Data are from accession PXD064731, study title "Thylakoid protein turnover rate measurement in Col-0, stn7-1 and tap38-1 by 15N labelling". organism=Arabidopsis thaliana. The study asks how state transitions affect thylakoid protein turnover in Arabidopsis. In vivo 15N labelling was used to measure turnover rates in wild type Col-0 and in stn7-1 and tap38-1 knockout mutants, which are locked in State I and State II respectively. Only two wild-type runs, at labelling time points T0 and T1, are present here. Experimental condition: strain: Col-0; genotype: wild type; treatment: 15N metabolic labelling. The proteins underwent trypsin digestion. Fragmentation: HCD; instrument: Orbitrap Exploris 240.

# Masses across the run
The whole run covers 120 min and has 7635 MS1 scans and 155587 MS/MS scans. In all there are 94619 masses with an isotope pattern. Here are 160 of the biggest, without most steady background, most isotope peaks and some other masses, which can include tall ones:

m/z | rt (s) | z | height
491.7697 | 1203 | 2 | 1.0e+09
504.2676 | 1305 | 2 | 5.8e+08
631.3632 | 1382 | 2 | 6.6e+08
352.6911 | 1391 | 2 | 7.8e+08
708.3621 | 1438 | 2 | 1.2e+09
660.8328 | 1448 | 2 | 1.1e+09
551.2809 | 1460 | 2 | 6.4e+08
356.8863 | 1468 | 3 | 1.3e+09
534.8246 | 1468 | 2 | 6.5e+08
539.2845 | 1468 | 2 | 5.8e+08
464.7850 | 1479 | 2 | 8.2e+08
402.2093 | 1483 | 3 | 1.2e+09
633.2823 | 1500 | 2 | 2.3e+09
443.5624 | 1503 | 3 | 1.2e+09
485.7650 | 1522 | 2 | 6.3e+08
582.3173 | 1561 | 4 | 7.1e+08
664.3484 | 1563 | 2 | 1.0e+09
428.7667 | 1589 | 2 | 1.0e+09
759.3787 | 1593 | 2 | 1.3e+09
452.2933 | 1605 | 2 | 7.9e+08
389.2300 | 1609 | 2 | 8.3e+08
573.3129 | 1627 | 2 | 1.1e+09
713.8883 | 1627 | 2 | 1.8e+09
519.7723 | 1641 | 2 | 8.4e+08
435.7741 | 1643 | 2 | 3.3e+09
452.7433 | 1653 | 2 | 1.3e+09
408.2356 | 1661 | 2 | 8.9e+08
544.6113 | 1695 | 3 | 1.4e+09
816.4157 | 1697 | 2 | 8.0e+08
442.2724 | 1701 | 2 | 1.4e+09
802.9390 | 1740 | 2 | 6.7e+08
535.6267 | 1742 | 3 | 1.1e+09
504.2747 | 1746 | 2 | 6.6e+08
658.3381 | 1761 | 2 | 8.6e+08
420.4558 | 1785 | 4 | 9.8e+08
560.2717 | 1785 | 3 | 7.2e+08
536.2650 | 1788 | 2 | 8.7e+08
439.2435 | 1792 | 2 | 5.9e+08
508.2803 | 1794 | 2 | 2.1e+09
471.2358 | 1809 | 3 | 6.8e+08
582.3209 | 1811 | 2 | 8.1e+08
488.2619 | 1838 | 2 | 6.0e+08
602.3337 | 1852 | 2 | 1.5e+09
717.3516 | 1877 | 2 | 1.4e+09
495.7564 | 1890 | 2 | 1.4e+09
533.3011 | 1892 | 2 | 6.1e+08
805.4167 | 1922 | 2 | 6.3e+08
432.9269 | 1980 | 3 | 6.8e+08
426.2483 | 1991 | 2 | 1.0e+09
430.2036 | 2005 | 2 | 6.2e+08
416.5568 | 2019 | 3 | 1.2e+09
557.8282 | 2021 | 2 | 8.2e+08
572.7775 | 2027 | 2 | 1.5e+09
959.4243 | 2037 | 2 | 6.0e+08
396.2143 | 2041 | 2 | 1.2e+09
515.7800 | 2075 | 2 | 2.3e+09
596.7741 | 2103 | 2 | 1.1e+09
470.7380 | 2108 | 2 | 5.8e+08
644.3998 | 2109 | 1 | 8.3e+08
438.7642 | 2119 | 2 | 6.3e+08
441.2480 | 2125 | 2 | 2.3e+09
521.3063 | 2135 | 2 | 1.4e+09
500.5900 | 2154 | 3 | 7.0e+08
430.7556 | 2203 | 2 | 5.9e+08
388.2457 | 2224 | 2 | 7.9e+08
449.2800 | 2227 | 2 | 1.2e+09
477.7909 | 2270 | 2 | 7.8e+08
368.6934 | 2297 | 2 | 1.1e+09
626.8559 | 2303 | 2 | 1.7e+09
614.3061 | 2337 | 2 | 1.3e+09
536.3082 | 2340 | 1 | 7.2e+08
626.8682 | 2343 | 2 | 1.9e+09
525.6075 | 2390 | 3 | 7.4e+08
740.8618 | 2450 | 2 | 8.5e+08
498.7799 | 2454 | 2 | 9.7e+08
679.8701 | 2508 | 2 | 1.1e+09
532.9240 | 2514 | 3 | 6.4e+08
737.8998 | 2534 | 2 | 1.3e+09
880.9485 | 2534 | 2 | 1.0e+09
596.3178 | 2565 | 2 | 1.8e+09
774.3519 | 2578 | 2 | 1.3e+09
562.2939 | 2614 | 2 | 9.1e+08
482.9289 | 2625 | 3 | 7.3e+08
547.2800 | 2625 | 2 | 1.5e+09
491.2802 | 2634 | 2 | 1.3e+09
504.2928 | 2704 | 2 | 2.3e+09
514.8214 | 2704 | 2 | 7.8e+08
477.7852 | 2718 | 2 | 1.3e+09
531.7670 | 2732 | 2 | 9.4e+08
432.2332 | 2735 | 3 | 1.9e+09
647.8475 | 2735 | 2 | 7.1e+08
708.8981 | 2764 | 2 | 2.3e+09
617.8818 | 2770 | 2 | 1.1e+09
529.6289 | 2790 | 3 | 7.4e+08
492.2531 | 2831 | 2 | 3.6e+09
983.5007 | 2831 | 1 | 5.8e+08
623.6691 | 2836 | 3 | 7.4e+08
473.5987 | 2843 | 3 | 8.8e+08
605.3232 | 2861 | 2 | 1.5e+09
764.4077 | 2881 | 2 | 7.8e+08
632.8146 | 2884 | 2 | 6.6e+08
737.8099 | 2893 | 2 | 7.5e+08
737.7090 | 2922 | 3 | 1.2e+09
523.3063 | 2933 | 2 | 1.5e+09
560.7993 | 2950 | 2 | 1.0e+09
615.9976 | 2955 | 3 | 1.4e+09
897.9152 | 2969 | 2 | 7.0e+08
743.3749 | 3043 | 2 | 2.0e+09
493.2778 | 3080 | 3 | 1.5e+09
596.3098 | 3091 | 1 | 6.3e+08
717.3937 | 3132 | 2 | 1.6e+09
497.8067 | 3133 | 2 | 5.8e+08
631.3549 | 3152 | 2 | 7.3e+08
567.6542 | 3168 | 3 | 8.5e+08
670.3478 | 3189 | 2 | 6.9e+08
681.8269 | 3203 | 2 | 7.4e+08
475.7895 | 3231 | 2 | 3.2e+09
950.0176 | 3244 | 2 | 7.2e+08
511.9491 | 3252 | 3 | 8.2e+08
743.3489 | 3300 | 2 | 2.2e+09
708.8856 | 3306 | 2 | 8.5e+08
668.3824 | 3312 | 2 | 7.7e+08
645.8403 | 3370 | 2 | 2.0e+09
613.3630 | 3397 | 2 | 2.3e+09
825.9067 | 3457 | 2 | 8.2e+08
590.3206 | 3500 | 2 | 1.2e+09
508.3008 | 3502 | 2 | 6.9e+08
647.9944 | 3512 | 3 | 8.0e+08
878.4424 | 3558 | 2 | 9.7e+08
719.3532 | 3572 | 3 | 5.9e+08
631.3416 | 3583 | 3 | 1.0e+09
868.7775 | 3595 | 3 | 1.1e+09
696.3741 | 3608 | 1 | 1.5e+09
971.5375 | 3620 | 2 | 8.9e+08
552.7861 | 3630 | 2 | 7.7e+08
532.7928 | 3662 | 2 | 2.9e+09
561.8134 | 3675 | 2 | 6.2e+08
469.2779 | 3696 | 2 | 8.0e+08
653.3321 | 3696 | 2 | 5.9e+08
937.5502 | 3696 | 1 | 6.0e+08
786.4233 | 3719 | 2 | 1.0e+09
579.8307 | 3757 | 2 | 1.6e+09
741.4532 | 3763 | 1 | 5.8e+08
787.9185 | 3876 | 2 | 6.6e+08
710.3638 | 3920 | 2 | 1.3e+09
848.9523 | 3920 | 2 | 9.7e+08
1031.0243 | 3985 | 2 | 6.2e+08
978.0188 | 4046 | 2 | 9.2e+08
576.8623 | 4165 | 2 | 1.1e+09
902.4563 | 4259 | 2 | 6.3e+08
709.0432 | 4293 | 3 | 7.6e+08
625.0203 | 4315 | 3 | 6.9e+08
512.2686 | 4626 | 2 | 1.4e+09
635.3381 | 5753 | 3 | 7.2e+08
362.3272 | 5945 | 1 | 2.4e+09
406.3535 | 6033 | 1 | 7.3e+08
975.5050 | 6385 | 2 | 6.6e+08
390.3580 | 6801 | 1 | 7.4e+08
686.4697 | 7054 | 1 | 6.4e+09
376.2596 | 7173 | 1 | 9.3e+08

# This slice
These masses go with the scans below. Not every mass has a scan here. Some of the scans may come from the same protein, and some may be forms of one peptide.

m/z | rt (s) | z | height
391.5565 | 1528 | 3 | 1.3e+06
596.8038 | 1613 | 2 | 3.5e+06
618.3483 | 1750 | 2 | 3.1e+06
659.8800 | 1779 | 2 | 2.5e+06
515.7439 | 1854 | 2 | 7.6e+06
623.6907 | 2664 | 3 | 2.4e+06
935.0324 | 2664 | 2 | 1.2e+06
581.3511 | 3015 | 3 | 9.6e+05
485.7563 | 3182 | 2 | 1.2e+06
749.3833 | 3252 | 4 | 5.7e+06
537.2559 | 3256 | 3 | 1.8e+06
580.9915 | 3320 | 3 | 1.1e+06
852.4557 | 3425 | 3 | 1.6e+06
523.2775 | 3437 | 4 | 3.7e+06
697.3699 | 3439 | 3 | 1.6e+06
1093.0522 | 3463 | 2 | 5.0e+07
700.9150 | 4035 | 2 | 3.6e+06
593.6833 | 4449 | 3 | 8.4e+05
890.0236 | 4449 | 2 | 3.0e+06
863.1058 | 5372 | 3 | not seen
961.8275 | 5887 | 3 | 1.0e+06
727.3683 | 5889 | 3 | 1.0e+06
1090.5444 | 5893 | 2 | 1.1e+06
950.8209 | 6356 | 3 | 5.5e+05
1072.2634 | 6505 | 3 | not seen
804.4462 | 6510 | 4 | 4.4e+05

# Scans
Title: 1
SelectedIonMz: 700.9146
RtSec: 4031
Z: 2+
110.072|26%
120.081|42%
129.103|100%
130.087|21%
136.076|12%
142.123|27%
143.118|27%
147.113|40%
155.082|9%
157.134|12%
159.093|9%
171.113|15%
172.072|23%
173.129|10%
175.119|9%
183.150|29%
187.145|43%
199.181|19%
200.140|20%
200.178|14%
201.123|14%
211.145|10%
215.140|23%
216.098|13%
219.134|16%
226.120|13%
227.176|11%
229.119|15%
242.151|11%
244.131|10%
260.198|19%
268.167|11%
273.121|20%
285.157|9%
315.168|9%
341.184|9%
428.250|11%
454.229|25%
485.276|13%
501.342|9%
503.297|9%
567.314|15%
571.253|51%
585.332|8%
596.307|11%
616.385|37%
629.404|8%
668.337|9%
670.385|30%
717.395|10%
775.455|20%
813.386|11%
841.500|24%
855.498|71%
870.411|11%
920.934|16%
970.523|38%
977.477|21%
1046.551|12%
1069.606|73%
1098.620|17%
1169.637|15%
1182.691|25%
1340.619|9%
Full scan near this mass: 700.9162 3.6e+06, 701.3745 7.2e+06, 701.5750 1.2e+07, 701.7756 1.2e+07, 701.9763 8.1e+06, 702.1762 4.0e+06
Identified fragments: 120.081 (F immonium), 201.123 (y2-H2O), 219.134 (y2), 226.120 (int(PGA)), 242.151 (int(GAI)), 268.167 (int(LPG)), 454.229 (int(PGAID)), 503.297 (b4), 567.314 (int(PGAIDI)), 616.385 (b5), 670.385 (y7-H2O), 841.500 (b8), 1069.606 (b10), 1182.691 (b11)
Candidate: KFQVLPGAIDIIS (0.90)
From: Sphingoid long-chain bases kinase 2, mitochondrial (LCKB2, O82359)
Probably mixed in: ITNGLDFEDKLHPGGPFDPLGLAKDPEQGALLK, 5+, precursor 701.37. Ions: 147.113 (y1), 215.140 (b2), 260.198 (y2), 501.342 (y5), 629.404 (y6), 855.498 (y8), 970.523 (y9), 1098.620 (y10)

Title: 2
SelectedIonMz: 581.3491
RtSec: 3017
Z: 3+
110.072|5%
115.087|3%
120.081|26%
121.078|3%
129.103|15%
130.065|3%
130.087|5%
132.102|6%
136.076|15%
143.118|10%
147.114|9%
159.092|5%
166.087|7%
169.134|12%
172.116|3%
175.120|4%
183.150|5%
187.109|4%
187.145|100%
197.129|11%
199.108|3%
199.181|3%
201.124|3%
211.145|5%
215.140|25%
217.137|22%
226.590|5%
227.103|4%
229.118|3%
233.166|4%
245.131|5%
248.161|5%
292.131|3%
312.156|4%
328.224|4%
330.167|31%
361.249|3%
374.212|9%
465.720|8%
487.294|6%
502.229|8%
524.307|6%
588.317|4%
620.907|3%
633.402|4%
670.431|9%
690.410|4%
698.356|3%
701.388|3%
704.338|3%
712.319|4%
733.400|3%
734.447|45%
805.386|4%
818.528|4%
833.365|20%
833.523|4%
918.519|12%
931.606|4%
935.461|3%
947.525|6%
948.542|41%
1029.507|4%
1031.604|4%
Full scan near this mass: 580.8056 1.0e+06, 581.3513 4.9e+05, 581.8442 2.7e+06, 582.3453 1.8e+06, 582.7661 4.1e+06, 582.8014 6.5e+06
Identified fragments: 120.081 (F immonium), 129.103 (y1-H2O), 130.087 (y1-NH3), 136.076 (Y immonium), 147.114 (y1), 187.145 (y3++), 217.137 (a2), 245.131 (b2), 374.212 (int(PYI)), 487.294 (int(PYIL)), 502.229 (b4), 620.907 (y11++), 633.402 (y5), 698.356 (b6), 733.400 (b13-NH3++), 818.528 (y7), 931.606 (y8)
Candidate: PFEQPVIIGKPYILK (0.99)
From: DNA-directed RNA polymerase subunit beta (rpoB, P50546)

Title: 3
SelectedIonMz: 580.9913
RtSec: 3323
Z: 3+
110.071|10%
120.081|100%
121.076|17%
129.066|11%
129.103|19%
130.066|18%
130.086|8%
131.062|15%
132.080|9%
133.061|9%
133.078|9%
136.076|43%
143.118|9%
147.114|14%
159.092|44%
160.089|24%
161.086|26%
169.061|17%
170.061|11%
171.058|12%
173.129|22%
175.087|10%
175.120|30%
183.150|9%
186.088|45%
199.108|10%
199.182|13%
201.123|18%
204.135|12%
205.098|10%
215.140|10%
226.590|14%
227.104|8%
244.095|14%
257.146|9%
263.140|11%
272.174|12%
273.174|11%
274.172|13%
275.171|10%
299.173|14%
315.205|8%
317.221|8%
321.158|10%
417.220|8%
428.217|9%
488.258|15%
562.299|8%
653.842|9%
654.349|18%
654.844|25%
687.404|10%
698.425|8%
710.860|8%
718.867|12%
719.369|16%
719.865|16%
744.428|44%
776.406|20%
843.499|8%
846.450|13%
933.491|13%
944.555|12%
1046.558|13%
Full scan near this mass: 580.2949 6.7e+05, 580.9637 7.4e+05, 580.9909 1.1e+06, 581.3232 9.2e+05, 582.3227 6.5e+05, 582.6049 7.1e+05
Identified fragments: 129.103 (y1-H2O), 130.086 (y1-NH3), 147.114 (y1), 169.061 (b2-NH3), 186.088 (b2), 204.135 (y2), 299.173 (b3), 317.221 (y3), 687.404 (y7), 744.428 (y8), 843.499 (y9)
Candidate: GQILADGAATVGGELALGK (0.99)
From: DNA-directed RNA polymerase subunit beta (rpoB, P50546)

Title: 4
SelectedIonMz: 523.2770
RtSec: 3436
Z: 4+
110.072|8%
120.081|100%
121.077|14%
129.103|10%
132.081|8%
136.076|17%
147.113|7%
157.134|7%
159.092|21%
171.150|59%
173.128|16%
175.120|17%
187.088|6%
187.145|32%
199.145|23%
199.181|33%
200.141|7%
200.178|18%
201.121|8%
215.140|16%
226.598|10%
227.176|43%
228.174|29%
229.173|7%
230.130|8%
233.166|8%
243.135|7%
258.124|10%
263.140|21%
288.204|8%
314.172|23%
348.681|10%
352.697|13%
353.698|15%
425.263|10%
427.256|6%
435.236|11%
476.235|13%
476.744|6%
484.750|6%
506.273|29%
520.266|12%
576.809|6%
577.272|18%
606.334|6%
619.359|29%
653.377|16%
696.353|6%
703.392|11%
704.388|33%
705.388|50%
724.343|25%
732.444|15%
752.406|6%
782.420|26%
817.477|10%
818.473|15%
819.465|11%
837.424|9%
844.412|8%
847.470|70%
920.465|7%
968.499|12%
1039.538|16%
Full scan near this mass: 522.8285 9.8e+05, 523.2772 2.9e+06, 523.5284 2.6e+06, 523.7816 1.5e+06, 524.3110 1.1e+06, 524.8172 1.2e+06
Identified fragments: 110.072 (H immonium), 120.081 (F immonium), 136.076 (Y immonium), 159.092 (W immonium), 175.120 (y1), 288.204 (y2), 425.263 (y3), 476.235 (y7-NH3++), 484.750 (y7++), 520.266 (y8++), 576.809 (y9++), 577.272 (b4), 653.377 (y5), 724.343 (b5), 782.420 (y6), 837.424 (b6), 920.465 (b7-H2O), 968.499 (y7), 1039.538 (y8)
Candidate: YRQEFLTIAWEEVHLR (0.99)
From: DNA-directed RNA polymerase subunit beta (rpoB, P50546)
Probably mixed in: VVDLLAPYR, 2+, precursor 523.31. Ions: 199.145 (b2), 314.172 (b3), 427.256 (b4), 435.236 (y3), 506.273 (y4), 619.359 (y5), 732.444 (y6), 847.470 (y7)

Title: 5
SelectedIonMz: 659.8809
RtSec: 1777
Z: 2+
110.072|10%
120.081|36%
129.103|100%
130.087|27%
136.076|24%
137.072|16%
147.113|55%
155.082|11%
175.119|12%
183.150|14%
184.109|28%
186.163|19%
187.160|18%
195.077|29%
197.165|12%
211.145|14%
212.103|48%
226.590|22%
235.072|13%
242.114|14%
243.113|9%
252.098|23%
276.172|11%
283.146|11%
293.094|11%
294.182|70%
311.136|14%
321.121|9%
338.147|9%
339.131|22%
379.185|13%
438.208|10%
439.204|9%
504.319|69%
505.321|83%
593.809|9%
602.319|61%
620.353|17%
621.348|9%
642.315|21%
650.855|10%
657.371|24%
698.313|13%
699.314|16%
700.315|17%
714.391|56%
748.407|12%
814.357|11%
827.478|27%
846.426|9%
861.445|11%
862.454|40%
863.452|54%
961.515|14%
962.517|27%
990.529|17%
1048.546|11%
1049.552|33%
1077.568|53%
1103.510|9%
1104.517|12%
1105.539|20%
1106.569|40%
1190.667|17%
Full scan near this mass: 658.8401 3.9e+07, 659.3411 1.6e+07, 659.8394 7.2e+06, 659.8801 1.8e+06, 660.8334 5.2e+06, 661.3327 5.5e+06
Identified fragments: 136.076 (Y immonium), 175.119 (y1), 657.371 (y7), 714.391 (y8), 827.478 (y9), 990.529 (y10), 1077.568 (y11), 1190.667 (y12)
Candidate: KLSYLGPGGLTGR (0.90)
From: DNA-directed RNA polymerase subunit beta (rpoB, P50546)

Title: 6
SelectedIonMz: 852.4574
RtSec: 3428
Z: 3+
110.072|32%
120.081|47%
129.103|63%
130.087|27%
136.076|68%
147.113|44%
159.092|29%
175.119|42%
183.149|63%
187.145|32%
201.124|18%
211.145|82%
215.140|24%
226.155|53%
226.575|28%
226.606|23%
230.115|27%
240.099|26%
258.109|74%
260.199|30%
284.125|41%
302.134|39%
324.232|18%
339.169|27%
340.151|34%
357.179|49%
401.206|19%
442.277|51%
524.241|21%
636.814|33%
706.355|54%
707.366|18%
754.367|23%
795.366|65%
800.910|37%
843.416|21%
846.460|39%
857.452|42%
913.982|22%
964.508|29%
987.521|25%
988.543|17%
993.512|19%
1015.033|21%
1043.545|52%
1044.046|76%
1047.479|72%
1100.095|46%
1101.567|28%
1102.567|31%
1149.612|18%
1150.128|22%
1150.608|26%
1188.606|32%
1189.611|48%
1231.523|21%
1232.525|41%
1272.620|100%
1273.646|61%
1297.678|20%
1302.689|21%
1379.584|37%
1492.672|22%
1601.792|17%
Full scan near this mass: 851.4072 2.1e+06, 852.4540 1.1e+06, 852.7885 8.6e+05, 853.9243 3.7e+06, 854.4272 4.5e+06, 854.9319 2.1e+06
Identified fragments: 120.081 (F immonium), 175.119 (y1), 230.115 (a2), 240.099 (b2-H2O), 258.109 (b2), 284.125 (int(DAP)), 339.169 (b3-H2O), 340.151 (b3-NH3), 357.179 (b3), 524.241 (y9++), 636.814 (y11++), 706.355 (y6), 800.910 (y15++), 846.460 (p-H2O+++), 857.452 (y16++), 913.982 (y17++), 964.508 (y18++), 1015.033 (y19++), 1043.545 (y20++), 1044.046 (y20++ iso1), 1047.479 (y9), 1100.095 (y21++), 1149.612 (y22++), 1272.620 (y11)
Candidate: QEVLGTTIIGGTIPKPEDAPESFR (0.99)
From: DNA-directed RNA polymerase subunit beta (rpoB, P50546)

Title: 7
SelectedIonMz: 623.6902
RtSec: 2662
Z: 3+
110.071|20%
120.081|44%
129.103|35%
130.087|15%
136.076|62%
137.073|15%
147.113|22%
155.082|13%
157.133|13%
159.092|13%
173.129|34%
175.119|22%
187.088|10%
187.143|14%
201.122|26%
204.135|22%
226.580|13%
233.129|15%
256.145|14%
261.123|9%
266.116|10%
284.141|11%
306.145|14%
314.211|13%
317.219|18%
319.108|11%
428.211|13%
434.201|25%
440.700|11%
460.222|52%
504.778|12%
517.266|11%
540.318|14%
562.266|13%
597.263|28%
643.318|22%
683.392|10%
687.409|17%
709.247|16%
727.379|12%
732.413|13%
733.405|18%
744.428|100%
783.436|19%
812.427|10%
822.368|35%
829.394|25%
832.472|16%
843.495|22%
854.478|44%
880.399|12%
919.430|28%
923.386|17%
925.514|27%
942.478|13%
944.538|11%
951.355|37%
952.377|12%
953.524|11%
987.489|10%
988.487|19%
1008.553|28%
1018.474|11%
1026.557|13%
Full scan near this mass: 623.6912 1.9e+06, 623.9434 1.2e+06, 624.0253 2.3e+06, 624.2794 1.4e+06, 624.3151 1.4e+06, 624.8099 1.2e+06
Relative to scan 3, the neutral mass is about 128.10 Da heavier. Shared peaks include that scan's y1, y2, y3, y7, y8 and y9.
Identified fragments: 129.103 (y1-H2O), 130.087 (y1-NH3), 147.113 (y1), 204.135 (y2), 317.219 (y3), 504.778 (b11-H2O++), 687.409 (y7), 744.428 (y8), 783.436 (b8), 843.495 (y9), 854.478 (b9), 925.514 (b10), 944.538 (y10), 1008.553 (b11-H2O), 1026.557 (b11)
Candidate: KGQILADGAATVGGELALGK (0.90)
From: DNA-directed RNA polymerase subunit beta (rpoB, P50546)

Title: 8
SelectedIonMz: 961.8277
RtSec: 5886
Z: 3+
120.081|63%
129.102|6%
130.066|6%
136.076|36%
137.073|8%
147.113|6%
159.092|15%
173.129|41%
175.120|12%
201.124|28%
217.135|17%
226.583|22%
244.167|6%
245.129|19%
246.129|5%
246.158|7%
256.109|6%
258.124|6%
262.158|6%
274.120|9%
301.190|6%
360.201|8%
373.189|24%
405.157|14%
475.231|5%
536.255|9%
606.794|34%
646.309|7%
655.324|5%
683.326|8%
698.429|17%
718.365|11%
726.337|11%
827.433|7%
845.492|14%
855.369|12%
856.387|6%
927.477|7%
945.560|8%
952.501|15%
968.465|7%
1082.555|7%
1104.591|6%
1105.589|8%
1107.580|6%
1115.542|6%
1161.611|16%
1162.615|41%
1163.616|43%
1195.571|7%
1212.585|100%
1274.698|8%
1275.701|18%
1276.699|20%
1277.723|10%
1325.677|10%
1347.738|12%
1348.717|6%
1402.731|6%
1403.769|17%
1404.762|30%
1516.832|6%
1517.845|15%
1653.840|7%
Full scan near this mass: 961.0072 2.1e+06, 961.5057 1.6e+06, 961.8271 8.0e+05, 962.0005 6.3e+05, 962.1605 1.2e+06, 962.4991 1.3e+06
Identified fragments: 120.081 (F immonium), 136.076 (Y immonium), 173.129 (a2), 175.120 (y1), 201.124 (b2), 217.135 (int(FP-CO)), 245.129 (int(FP)), 360.201 (y3), 373.189 (int(PFQ)), 475.231 (y4), 536.255 (int(PFQY)), 606.794 (y10++), 683.326 (int(PFQYF)), 726.337 (y6), 827.433 (y15++), 855.369 (y7), 927.477 (y17++), 968.465 (y8), 1082.555 (y19++), 1115.542 (y9), 1195.571 (y10-NH3), 1212.585 (y10), 1325.677 (y11), 1653.840 (y15)
Candidate: SIFPFQYFSIGASLIPFIEHNDANR (0.99)
From: DNA-directed RNA polymerase subunit beta (rpoB, P50546)

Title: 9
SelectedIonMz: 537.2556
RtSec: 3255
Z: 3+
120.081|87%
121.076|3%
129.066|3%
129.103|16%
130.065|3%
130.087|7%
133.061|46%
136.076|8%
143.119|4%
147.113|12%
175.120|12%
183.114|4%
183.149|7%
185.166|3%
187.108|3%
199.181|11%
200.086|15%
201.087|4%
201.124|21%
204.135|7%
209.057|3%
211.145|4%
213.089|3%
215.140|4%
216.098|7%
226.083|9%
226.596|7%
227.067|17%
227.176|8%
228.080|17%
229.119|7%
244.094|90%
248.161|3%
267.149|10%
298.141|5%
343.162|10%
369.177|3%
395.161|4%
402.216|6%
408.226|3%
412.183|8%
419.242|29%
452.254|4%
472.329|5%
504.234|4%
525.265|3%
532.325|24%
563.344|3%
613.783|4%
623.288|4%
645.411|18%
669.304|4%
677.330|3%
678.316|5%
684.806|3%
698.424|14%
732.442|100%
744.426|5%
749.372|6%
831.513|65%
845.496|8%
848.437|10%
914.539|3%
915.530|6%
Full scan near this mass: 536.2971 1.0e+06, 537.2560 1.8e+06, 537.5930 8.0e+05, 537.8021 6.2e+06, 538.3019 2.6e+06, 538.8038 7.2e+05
Identified fragments: no assignments
Candidate: none found
Several fragments fit a peptide of similar m/z: DQVSIIPFR, 2+, precursor 537.80. Ions: 175.120 (y1), 244.094 (b2), 343.162 (b3), 419.242 (y3), 532.325 (y4), 645.411 (y5), 732.442 (y6), 831.513 (y7)

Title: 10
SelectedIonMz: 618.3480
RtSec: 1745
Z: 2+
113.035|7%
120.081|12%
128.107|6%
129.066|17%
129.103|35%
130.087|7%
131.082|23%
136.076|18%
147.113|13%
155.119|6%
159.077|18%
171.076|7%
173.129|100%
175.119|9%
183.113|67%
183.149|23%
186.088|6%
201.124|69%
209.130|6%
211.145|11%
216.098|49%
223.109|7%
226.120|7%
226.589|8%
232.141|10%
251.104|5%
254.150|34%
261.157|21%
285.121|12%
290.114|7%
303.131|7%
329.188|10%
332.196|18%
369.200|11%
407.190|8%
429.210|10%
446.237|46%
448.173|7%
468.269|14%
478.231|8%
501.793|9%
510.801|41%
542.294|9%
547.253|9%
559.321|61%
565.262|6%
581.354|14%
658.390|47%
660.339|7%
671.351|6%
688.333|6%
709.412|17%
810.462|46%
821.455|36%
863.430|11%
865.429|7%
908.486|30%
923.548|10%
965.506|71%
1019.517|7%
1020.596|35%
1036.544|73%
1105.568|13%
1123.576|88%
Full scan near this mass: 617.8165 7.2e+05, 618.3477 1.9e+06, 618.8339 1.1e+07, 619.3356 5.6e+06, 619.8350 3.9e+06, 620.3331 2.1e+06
Identified fragments: 175.119 (y1), 216.098 (b2), 232.141 (y2), 369.200 (y3), 468.269 (y4), 501.793 (y9-H2O++), 510.801 (y9++), 581.354 (y5), 709.412 (y6), 810.462 (y7), 923.548 (y8), 1020.596 (y9)
Candidate: TNPLTQIVHGR (0.99)
From: DNA-directed RNA polymerase subunit beta (rpoB, P50546)

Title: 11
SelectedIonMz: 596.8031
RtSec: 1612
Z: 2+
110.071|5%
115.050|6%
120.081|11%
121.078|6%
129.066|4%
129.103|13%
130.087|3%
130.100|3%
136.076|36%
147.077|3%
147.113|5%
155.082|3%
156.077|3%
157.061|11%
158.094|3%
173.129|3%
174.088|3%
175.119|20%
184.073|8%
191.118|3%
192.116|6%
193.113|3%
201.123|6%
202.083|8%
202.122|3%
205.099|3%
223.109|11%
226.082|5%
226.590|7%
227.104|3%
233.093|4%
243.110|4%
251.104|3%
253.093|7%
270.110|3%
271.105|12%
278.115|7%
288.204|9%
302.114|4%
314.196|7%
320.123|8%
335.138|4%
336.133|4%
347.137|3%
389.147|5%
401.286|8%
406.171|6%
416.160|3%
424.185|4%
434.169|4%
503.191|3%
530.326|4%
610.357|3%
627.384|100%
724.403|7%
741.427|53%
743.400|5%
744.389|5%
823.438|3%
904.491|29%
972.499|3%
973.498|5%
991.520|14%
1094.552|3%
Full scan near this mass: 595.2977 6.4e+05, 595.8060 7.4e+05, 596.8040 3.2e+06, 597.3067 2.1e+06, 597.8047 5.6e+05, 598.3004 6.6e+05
Identified fragments: 115.050 (b2), 136.076 (Y immonium), 158.094 (y1-NH3), 174.088 (a3), 175.119 (y1), 184.073 (b3-H2O), 202.083 (b3), 223.109 (int(SY-CO)), 227.104 (int(PE)), 233.093 (int(SY-H2O)), 251.104 (int(SY)), 271.105 (b4-H2O), 278.115 (int(YN)), 288.204 (y2), 314.196 (y5++), 401.286 (y3), 434.169 (b5-H2O), 530.326 (y4), 610.357 (y5-NH3), 627.384 (y5), 724.403 (y6-NH3), 741.427 (y6), 904.491 (y7), 991.520 (y8)
Candidate: GGSSYNPEIIR (0.99)
From: DNA-directed RNA polymerase subunit beta (rpoB, P50546)

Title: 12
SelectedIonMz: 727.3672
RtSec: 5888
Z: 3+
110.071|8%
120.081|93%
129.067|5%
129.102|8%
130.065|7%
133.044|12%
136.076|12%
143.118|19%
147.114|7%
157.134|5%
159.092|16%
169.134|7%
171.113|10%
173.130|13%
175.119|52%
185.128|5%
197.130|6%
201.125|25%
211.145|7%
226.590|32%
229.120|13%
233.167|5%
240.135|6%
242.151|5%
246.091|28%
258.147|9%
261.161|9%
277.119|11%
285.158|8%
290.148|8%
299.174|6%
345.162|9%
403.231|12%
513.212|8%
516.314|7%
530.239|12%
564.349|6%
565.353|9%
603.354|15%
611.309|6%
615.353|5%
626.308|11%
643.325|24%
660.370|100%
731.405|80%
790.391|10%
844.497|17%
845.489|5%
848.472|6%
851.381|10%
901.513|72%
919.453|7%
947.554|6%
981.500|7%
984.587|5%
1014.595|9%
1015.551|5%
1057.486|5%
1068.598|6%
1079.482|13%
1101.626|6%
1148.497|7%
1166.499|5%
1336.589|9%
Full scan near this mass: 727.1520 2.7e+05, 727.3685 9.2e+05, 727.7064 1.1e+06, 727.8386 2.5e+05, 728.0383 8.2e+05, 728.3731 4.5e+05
Identified fragments: 120.081 (F immonium), 129.067 (int(AG)), 133.044 (C(cam) immonium), 143.118 (int(LG-CO)), 157.134 (int(LA-CO)), 171.113 (int(LG)), 173.130 (int(SL-CO)), 175.119 (y1), 185.128 (int(LA)), 201.125 (int(SL)), 229.120 (int(LD)), 233.167 (int(IF-CO)), 240.135 (int(SLG-H2O)), 242.151 (int(QI)), 246.091 (b2), 258.147 (int(SLG)), 261.161 (int(IF)), 277.119 (int(FE)), 285.158 (int(VGQ)), 290.148 (y2), 299.174 (int(GQI)), 345.162 (b3), 403.231 (y3), 513.212 (b5-NH3), 516.314 (y4), 530.239 (b5), 603.354 (y5), 626.308 (b6-NH3), 643.325 (b6), 660.370 (y6), 731.405 (y7), 790.391 (b7), 844.497 (y8), 901.513 (y9), 919.453 (b8), 1014.595 (y10), 1079.482 (b9), 1101.626 (y11), 1148.497 (b10-H2O), 1166.499 (b10), 1336.589 (b12)
Candidate: MNVGQIFEC[Carbamidomethyl]SLGLAGSLLDR (0.99)
From: DNA-directed RNA polymerase subunit beta (rpoB, P50546)

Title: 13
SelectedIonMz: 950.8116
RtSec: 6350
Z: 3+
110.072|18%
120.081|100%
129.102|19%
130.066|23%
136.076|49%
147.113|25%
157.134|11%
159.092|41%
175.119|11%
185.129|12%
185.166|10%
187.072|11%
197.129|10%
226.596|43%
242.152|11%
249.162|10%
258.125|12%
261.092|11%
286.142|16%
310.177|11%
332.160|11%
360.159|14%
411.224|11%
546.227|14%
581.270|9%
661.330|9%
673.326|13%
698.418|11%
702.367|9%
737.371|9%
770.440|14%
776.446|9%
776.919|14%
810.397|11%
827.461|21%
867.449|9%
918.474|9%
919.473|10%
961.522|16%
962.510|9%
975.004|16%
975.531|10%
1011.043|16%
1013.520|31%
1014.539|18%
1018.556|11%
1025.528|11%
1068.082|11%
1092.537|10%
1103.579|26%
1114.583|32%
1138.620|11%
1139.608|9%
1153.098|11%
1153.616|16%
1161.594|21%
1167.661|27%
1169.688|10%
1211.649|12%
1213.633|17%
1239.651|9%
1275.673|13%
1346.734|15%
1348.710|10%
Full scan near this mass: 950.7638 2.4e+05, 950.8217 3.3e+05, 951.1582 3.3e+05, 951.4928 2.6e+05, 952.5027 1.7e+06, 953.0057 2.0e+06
Identified fragments: 110.072 (H immonium), 120.081 (F immonium), 129.102 (a2), 136.076 (Y immonium), 147.113 (y1), 159.092 (W immonium), 286.142 (b3), 310.177 (y2), 360.159 (int(MEV)), 411.224 (y3), 546.227 (b5), 918.474 (y16++), 975.004 (y17++), 1025.528 (y8), 1103.579 (y19++), 1138.620 (y9), 1153.098 (y20++), 1275.673 (y10), 1346.734 (y11)
Candidate: VGEMEVWALEGFGVAHILQEMLTYK (0.99)
From: DNA-directed RNA polymerase subunit beta (rpoB, P50546)

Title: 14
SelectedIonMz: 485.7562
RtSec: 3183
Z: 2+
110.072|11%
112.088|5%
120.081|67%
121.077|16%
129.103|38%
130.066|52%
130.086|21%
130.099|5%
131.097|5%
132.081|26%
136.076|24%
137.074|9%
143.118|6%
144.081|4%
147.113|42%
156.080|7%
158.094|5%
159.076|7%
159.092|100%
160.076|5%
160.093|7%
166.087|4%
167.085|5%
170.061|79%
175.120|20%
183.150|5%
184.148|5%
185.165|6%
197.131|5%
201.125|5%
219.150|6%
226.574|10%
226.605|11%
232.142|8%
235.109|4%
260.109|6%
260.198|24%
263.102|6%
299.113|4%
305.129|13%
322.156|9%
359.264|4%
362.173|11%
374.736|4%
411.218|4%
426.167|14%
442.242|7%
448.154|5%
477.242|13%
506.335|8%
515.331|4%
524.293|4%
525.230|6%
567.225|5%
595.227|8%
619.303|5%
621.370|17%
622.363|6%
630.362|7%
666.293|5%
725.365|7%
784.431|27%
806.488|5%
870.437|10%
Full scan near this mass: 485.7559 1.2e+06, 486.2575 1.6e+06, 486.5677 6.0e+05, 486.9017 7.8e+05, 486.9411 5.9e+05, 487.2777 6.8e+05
Identified fragments: 120.081 (F immonium), 129.103 (y1-H2O), 130.086 (y1-NH3), 136.076 (Y immonium), 147.113 (y1), 159.092 (W immonium), 235.109 (int(DF-CO)), 260.198 (y2), 263.102 (int(DF)), 322.156 (a2), 359.264 (y3), 362.173 (int(DFV)), 426.167 (int(YDF)), 477.242 (p-NH3++), 506.335 (y4), 621.370 (y5), 784.431 (y6)
Candidate: WYDFVLK (0.99)
From: Sphingoid long-chain bases kinase 2, mitochondrial (LCKB2, O82359)

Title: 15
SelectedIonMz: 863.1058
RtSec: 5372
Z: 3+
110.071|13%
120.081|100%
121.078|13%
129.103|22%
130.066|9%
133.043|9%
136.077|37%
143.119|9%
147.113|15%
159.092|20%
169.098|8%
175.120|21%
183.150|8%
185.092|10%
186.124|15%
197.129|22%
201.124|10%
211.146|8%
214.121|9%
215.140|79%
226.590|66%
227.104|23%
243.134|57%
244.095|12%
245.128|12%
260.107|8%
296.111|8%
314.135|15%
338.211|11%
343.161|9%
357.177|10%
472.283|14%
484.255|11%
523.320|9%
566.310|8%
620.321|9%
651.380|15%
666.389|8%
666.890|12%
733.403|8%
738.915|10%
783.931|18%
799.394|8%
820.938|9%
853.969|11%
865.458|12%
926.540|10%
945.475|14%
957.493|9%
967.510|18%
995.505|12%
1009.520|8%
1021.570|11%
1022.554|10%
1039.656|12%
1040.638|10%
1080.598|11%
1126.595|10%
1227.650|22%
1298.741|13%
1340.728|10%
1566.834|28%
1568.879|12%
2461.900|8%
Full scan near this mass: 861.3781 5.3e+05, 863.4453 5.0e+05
Identified fragments: 120.081 (F immonium), 129.103 (y1-H2O), 130.066 (y2-NH3++), 133.043 (C(cam) immonium), 136.077 (Y immonium), 147.113 (y1), 186.124 (int(NV-CO)), 201.124 (int(LS)), 214.121 (int(NV)), 215.140 (a2), 227.104 (int(PE)), 243.134 (b2), 244.095 (int(EN)), 260.107 (int(VC[Carbamidomethyl])), 338.211 (b3-H2O), 343.161 (int(ENV)), 357.177 (int(LEN)), 484.255 (y8++), 620.321 (y5), 733.403 (y6), 783.931 (y13++), 865.458 (y14++), 945.475 (y15++), 967.510 (y8), 1080.598 (y9), 1227.650 (y10), 1340.728 (y11), 1566.834 (y13)
Candidate: EILENVC[Carbamidomethyl]YPEIFLSFLTDKEK (0.99)
From: DNA-directed RNA polymerase subunit beta (rpoB, P50546)

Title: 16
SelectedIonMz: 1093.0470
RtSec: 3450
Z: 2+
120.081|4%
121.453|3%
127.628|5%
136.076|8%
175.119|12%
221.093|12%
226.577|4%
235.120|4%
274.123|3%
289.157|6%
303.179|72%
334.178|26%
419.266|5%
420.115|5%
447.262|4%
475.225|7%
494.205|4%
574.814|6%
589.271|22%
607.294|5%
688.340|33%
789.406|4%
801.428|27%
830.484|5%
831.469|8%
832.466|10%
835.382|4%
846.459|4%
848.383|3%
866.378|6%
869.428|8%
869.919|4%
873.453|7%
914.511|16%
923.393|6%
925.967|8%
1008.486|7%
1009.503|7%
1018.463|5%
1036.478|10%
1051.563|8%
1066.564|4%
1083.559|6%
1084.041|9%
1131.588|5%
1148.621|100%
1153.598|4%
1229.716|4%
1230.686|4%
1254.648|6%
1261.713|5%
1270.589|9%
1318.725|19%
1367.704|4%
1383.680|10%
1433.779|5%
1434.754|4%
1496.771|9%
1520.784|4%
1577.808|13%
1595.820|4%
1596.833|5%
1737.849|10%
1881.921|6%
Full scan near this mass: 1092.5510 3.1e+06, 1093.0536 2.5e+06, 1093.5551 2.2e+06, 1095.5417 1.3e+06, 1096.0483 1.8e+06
Identified fragments: 136.076 (Y immonium), 175.119 (y1), 221.093 (b2), 235.120 (int(PH)), 274.123 (int(LC[Carbamidomethyl])), 303.179 (y2), 334.178 (b3), 419.266 (a4), 447.262 (b4), 475.225 (y4), 574.814 (y10++), 589.271 (y5), 607.294 (b5), 688.340 (y6), 789.406 (y15++), 801.428 (y7), 866.378 (b8), 869.428 (y16++), 914.511 (y8), 923.393 (b9), 925.967 (y17++), 1008.486 (a10), 1018.463 (b10-H2O), 1036.478 (b10), 1051.563 (y9), 1083.559 (p-H2O++), 1084.041 (p-NH3++), 1131.588 (y10-NH3), 1148.621 (y10), 1261.713 (y11), 1270.589 (b12), 1318.725 (y12), 1383.680 (b13), 1496.771 (b14), 1520.784 (y14), 1577.808 (y15), 1595.820 (b15), 1596.833 (b15 iso1), 1737.849 (y16), 1881.921 (b18)
Candidate: YGLLC[Carbamidomethyl]GSDGLPHLIVNGDQR via the M+1 peak (0.90)
From: Photosystem I reaction center subunit III, chloroplastic (PSAF, Q9SHE8)

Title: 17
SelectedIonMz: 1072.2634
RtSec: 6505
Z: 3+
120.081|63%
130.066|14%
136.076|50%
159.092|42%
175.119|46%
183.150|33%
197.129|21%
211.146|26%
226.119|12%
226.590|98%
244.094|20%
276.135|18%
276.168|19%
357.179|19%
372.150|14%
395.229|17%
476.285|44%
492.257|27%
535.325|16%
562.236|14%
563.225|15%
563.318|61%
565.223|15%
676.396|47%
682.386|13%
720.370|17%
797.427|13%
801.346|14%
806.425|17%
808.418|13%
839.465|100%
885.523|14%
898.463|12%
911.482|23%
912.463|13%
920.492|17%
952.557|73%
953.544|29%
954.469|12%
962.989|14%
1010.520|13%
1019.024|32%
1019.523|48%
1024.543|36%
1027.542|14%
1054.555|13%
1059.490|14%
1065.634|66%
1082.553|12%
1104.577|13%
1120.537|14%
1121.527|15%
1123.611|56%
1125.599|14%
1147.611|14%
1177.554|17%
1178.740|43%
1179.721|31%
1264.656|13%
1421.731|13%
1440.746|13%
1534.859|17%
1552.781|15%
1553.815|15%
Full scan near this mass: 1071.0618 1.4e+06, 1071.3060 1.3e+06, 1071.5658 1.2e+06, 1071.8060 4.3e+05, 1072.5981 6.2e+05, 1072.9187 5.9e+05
Identified fragments: 120.081 (F immonium), 136.076 (Y immonium), 175.119 (y1), 183.150 (a2), 211.146 (b2), 226.119 (int(PQ)), 244.094 (int(QD)), 276.168 (y2), 357.179 (int(LQD)), 372.150 (int(QDQ)), 476.285 (y4), 535.325 (b5), 563.318 (y5), 676.396 (y6), 682.386 (b6), 797.427 (b7), 839.465 (y7), 952.557 (y8), 1024.543 (b9), 1065.634 (y9), 1123.611 (b10), 1421.731 (b13-H2O), 1534.859 (y13), 1552.781 (b14)
Candidate: LPPQVFDNLVNDSLQDQLLLLYLSSITR (0.98)
From: Eukaryotic translation initiation factor 3 subunit F (TIF3F1, O04202)

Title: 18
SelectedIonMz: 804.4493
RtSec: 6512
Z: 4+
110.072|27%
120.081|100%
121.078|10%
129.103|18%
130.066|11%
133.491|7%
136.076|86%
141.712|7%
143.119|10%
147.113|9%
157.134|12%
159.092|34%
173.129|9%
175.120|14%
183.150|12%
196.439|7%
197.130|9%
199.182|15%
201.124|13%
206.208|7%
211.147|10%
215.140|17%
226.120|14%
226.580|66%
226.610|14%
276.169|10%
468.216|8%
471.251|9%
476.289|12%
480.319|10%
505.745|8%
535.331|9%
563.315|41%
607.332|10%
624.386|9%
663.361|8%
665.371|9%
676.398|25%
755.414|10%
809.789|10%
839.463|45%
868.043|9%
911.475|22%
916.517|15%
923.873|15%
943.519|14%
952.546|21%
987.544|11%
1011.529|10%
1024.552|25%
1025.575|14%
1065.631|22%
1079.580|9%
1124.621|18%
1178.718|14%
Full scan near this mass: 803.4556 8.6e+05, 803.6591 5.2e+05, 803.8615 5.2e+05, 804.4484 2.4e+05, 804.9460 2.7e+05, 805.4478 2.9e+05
The same neutral mass as scan 17, in a different charge state and at about the same time. The peaks in common include scan 17's y1, y2, y4, y5, y6, y7, y8 and y9.
Identified fragments: 120.081 (F immonium), 136.076 (Y immonium), 173.129 (int(SL-CO)), 175.120 (y1), 183.150 (a2), 197.130 (int(IT-H2O)), 201.124 (int(SL)), 211.147 (b2), 215.140 (int(IT)), 226.120 (int(PQ)), 276.169 (y2), 476.289 (y4), 535.331 (b5), 563.315 (y5), 665.371 (b6-NH3), 676.398 (y6), 839.463 (y7), 911.475 (b8), 952.546 (y8), 1024.552 (b9), 1065.631 (y9), 1178.718 (y10)
Candidate: LPPQVFDNLVNDSLQDQLLLLYLSSITR (0.90)
From: Eukaryotic translation initiation factor 3 subunit F (TIF3F1, O04202)

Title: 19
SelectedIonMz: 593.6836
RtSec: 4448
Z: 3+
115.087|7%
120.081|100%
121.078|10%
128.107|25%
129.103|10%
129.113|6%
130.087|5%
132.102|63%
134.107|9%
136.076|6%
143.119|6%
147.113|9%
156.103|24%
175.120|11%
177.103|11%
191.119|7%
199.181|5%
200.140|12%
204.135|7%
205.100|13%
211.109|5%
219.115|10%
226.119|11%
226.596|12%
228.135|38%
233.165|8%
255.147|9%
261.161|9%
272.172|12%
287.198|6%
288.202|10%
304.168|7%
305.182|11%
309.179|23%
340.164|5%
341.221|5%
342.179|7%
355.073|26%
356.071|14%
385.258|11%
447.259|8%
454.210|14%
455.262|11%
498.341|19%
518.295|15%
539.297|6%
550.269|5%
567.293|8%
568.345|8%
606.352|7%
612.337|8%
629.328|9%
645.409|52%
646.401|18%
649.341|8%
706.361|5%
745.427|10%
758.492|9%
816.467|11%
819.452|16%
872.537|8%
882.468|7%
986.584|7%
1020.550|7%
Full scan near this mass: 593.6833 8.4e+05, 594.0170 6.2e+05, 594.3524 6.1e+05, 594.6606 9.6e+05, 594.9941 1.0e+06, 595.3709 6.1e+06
Identified fragments: 120.081 (F immonium), 129.113 (R immonium), 175.120 (y1), 200.140 (a2), 211.109 (b2-NH3), 228.135 (b2), 255.147 (y2-NH3), 272.172 (y2), 340.164 (int(PQN)), 341.221 (b3), 342.179 (int(NLN)), 385.258 (y3), 455.262 (b4), 498.341 (y4), 567.293 (int(PQNNI)), 568.345 (b5), 606.352 (y10++), 645.409 (y5), 758.492 (y6), 872.537 (y7), 986.584 (y8)
Candidate: LNLNIPQNNIFLLPR (0.99)
From: DNA-directed RNA polymerase subunit beta (rpoB, P50546)
Probably mixed in: LAM[Oxidation]VAFLGFAVQAAATGK, 3+, precursor 594.66. Ions: 147.113 (y1), 204.135 (y2), 305.182 (y3), 447.259 (y5), 518.295 (y6), 649.341 (b6), 745.427 (y8), 1020.550 (y11)

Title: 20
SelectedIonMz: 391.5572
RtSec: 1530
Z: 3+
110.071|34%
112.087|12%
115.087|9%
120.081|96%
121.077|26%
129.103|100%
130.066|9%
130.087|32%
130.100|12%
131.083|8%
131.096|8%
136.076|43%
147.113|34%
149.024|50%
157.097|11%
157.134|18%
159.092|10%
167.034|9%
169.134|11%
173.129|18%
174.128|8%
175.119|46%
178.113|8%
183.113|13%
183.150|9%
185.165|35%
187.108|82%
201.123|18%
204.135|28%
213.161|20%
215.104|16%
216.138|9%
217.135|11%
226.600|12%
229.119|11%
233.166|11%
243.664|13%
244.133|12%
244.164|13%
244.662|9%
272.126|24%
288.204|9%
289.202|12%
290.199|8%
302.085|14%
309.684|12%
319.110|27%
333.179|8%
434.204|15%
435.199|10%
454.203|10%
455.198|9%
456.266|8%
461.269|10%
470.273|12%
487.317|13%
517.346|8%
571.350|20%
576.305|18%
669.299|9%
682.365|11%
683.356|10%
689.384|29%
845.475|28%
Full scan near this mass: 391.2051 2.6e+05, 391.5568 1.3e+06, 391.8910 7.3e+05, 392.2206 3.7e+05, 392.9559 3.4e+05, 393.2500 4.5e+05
Identified fragments: 129.103 (y1-H2O), 130.087 (y1-NH3), 147.113 (y1), 187.108 (y2-NH3), 201.123 (a2), 204.135 (y2), 229.119 (b2), 272.126 (int(DVG)), 333.179 (y3), 461.269 (y4), 576.305 (y5), 689.384 (y6), 845.475 (y8)
Candidate: IDVGVIDKEGK (0.99)
From: Sphingoid long-chain bases kinase 2, mitochondrial (LCKB2, O82359)

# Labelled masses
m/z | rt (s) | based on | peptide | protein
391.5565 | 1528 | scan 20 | IDVGVIDKEGK | LCKB2
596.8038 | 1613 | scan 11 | GGSSYNPEIIR | rpoB
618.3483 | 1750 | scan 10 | TNPLTQIVHGR | rpoB
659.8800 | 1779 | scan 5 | KLSYLGPGGLTGR | rpoB
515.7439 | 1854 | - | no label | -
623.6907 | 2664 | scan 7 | KGQILADGAATVGGELALGK | rpoB
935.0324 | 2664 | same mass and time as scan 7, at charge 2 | KGQILADGAATVGGELALGK | rpoB
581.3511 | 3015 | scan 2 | PFEQPVIIGKPYILK | rpoB
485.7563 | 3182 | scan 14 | WYDFVLK | LCKB2
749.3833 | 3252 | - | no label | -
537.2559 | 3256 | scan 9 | no label | -
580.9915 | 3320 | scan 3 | GQILADGAATVGGELALGK | rpoB
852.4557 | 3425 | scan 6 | QEVLGTTIIGGTIPKPEDAPESFR | rpoB
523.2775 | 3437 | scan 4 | YRQEFLTIAWEEVHLR | rpoB
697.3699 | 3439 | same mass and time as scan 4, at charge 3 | YRQEFLTIAWEEVHLR | rpoB
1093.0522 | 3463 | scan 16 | YGLLC[Carbamidomethyl]GSDGLPHLIVNGDQR via the M+1 peak | PSAF
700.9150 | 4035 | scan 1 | KFQVLPGAIDIIS | LCKB2
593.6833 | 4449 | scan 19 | LNLNIPQNNIFLLPR | rpoB
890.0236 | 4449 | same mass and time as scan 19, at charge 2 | LNLNIPQNNIFLLPR | rpoB
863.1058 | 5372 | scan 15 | EILENVC[Carbamidomethyl]YPEIFLSFLTDKEK | rpoB
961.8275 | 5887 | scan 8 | SIFPFQYFSIGASLIPFIEHNDANR | rpoB
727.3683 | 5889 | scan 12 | MNVGQIFEC[Carbamidomethyl]SLGLAGSLLDR | rpoB
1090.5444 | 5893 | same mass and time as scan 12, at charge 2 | MNVGQIFEC[Carbamidomethyl]SLGLAGSLLDR | rpoB
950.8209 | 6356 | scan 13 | VGEMEVWALEGFGVAHILQEMLTYK | rpoB
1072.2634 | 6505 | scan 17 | LPPQVFDNLVNDSLQDQLLLLYLSSITR | TIF3F1
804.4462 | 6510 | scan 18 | LPPQVFDNLVNDSLQDQLLLLYLSSITR | TIF3F1

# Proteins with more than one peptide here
- Scans 1, 14 and 20: 3 peptides of Sphingoid long-chain bases kinase 2, mitochondrial (LCKB2, O82359). These scans cover residues 186-196, 297-303 and 352-364 of its 364 residues.
- Scans 2, 3, 4, 5, 6, 7, 8, 10, 11, 12, 13, 15 and 19: 13 peptides of DNA-directed RNA polymerase subunit beta (rpoB, P50546). These scans cover residues 193-213, 270-284, 381-404, 503-543, 636-655, 797-807, 863-882, 937-951, 987-1011 and 1019-1042 of its 1072 residues.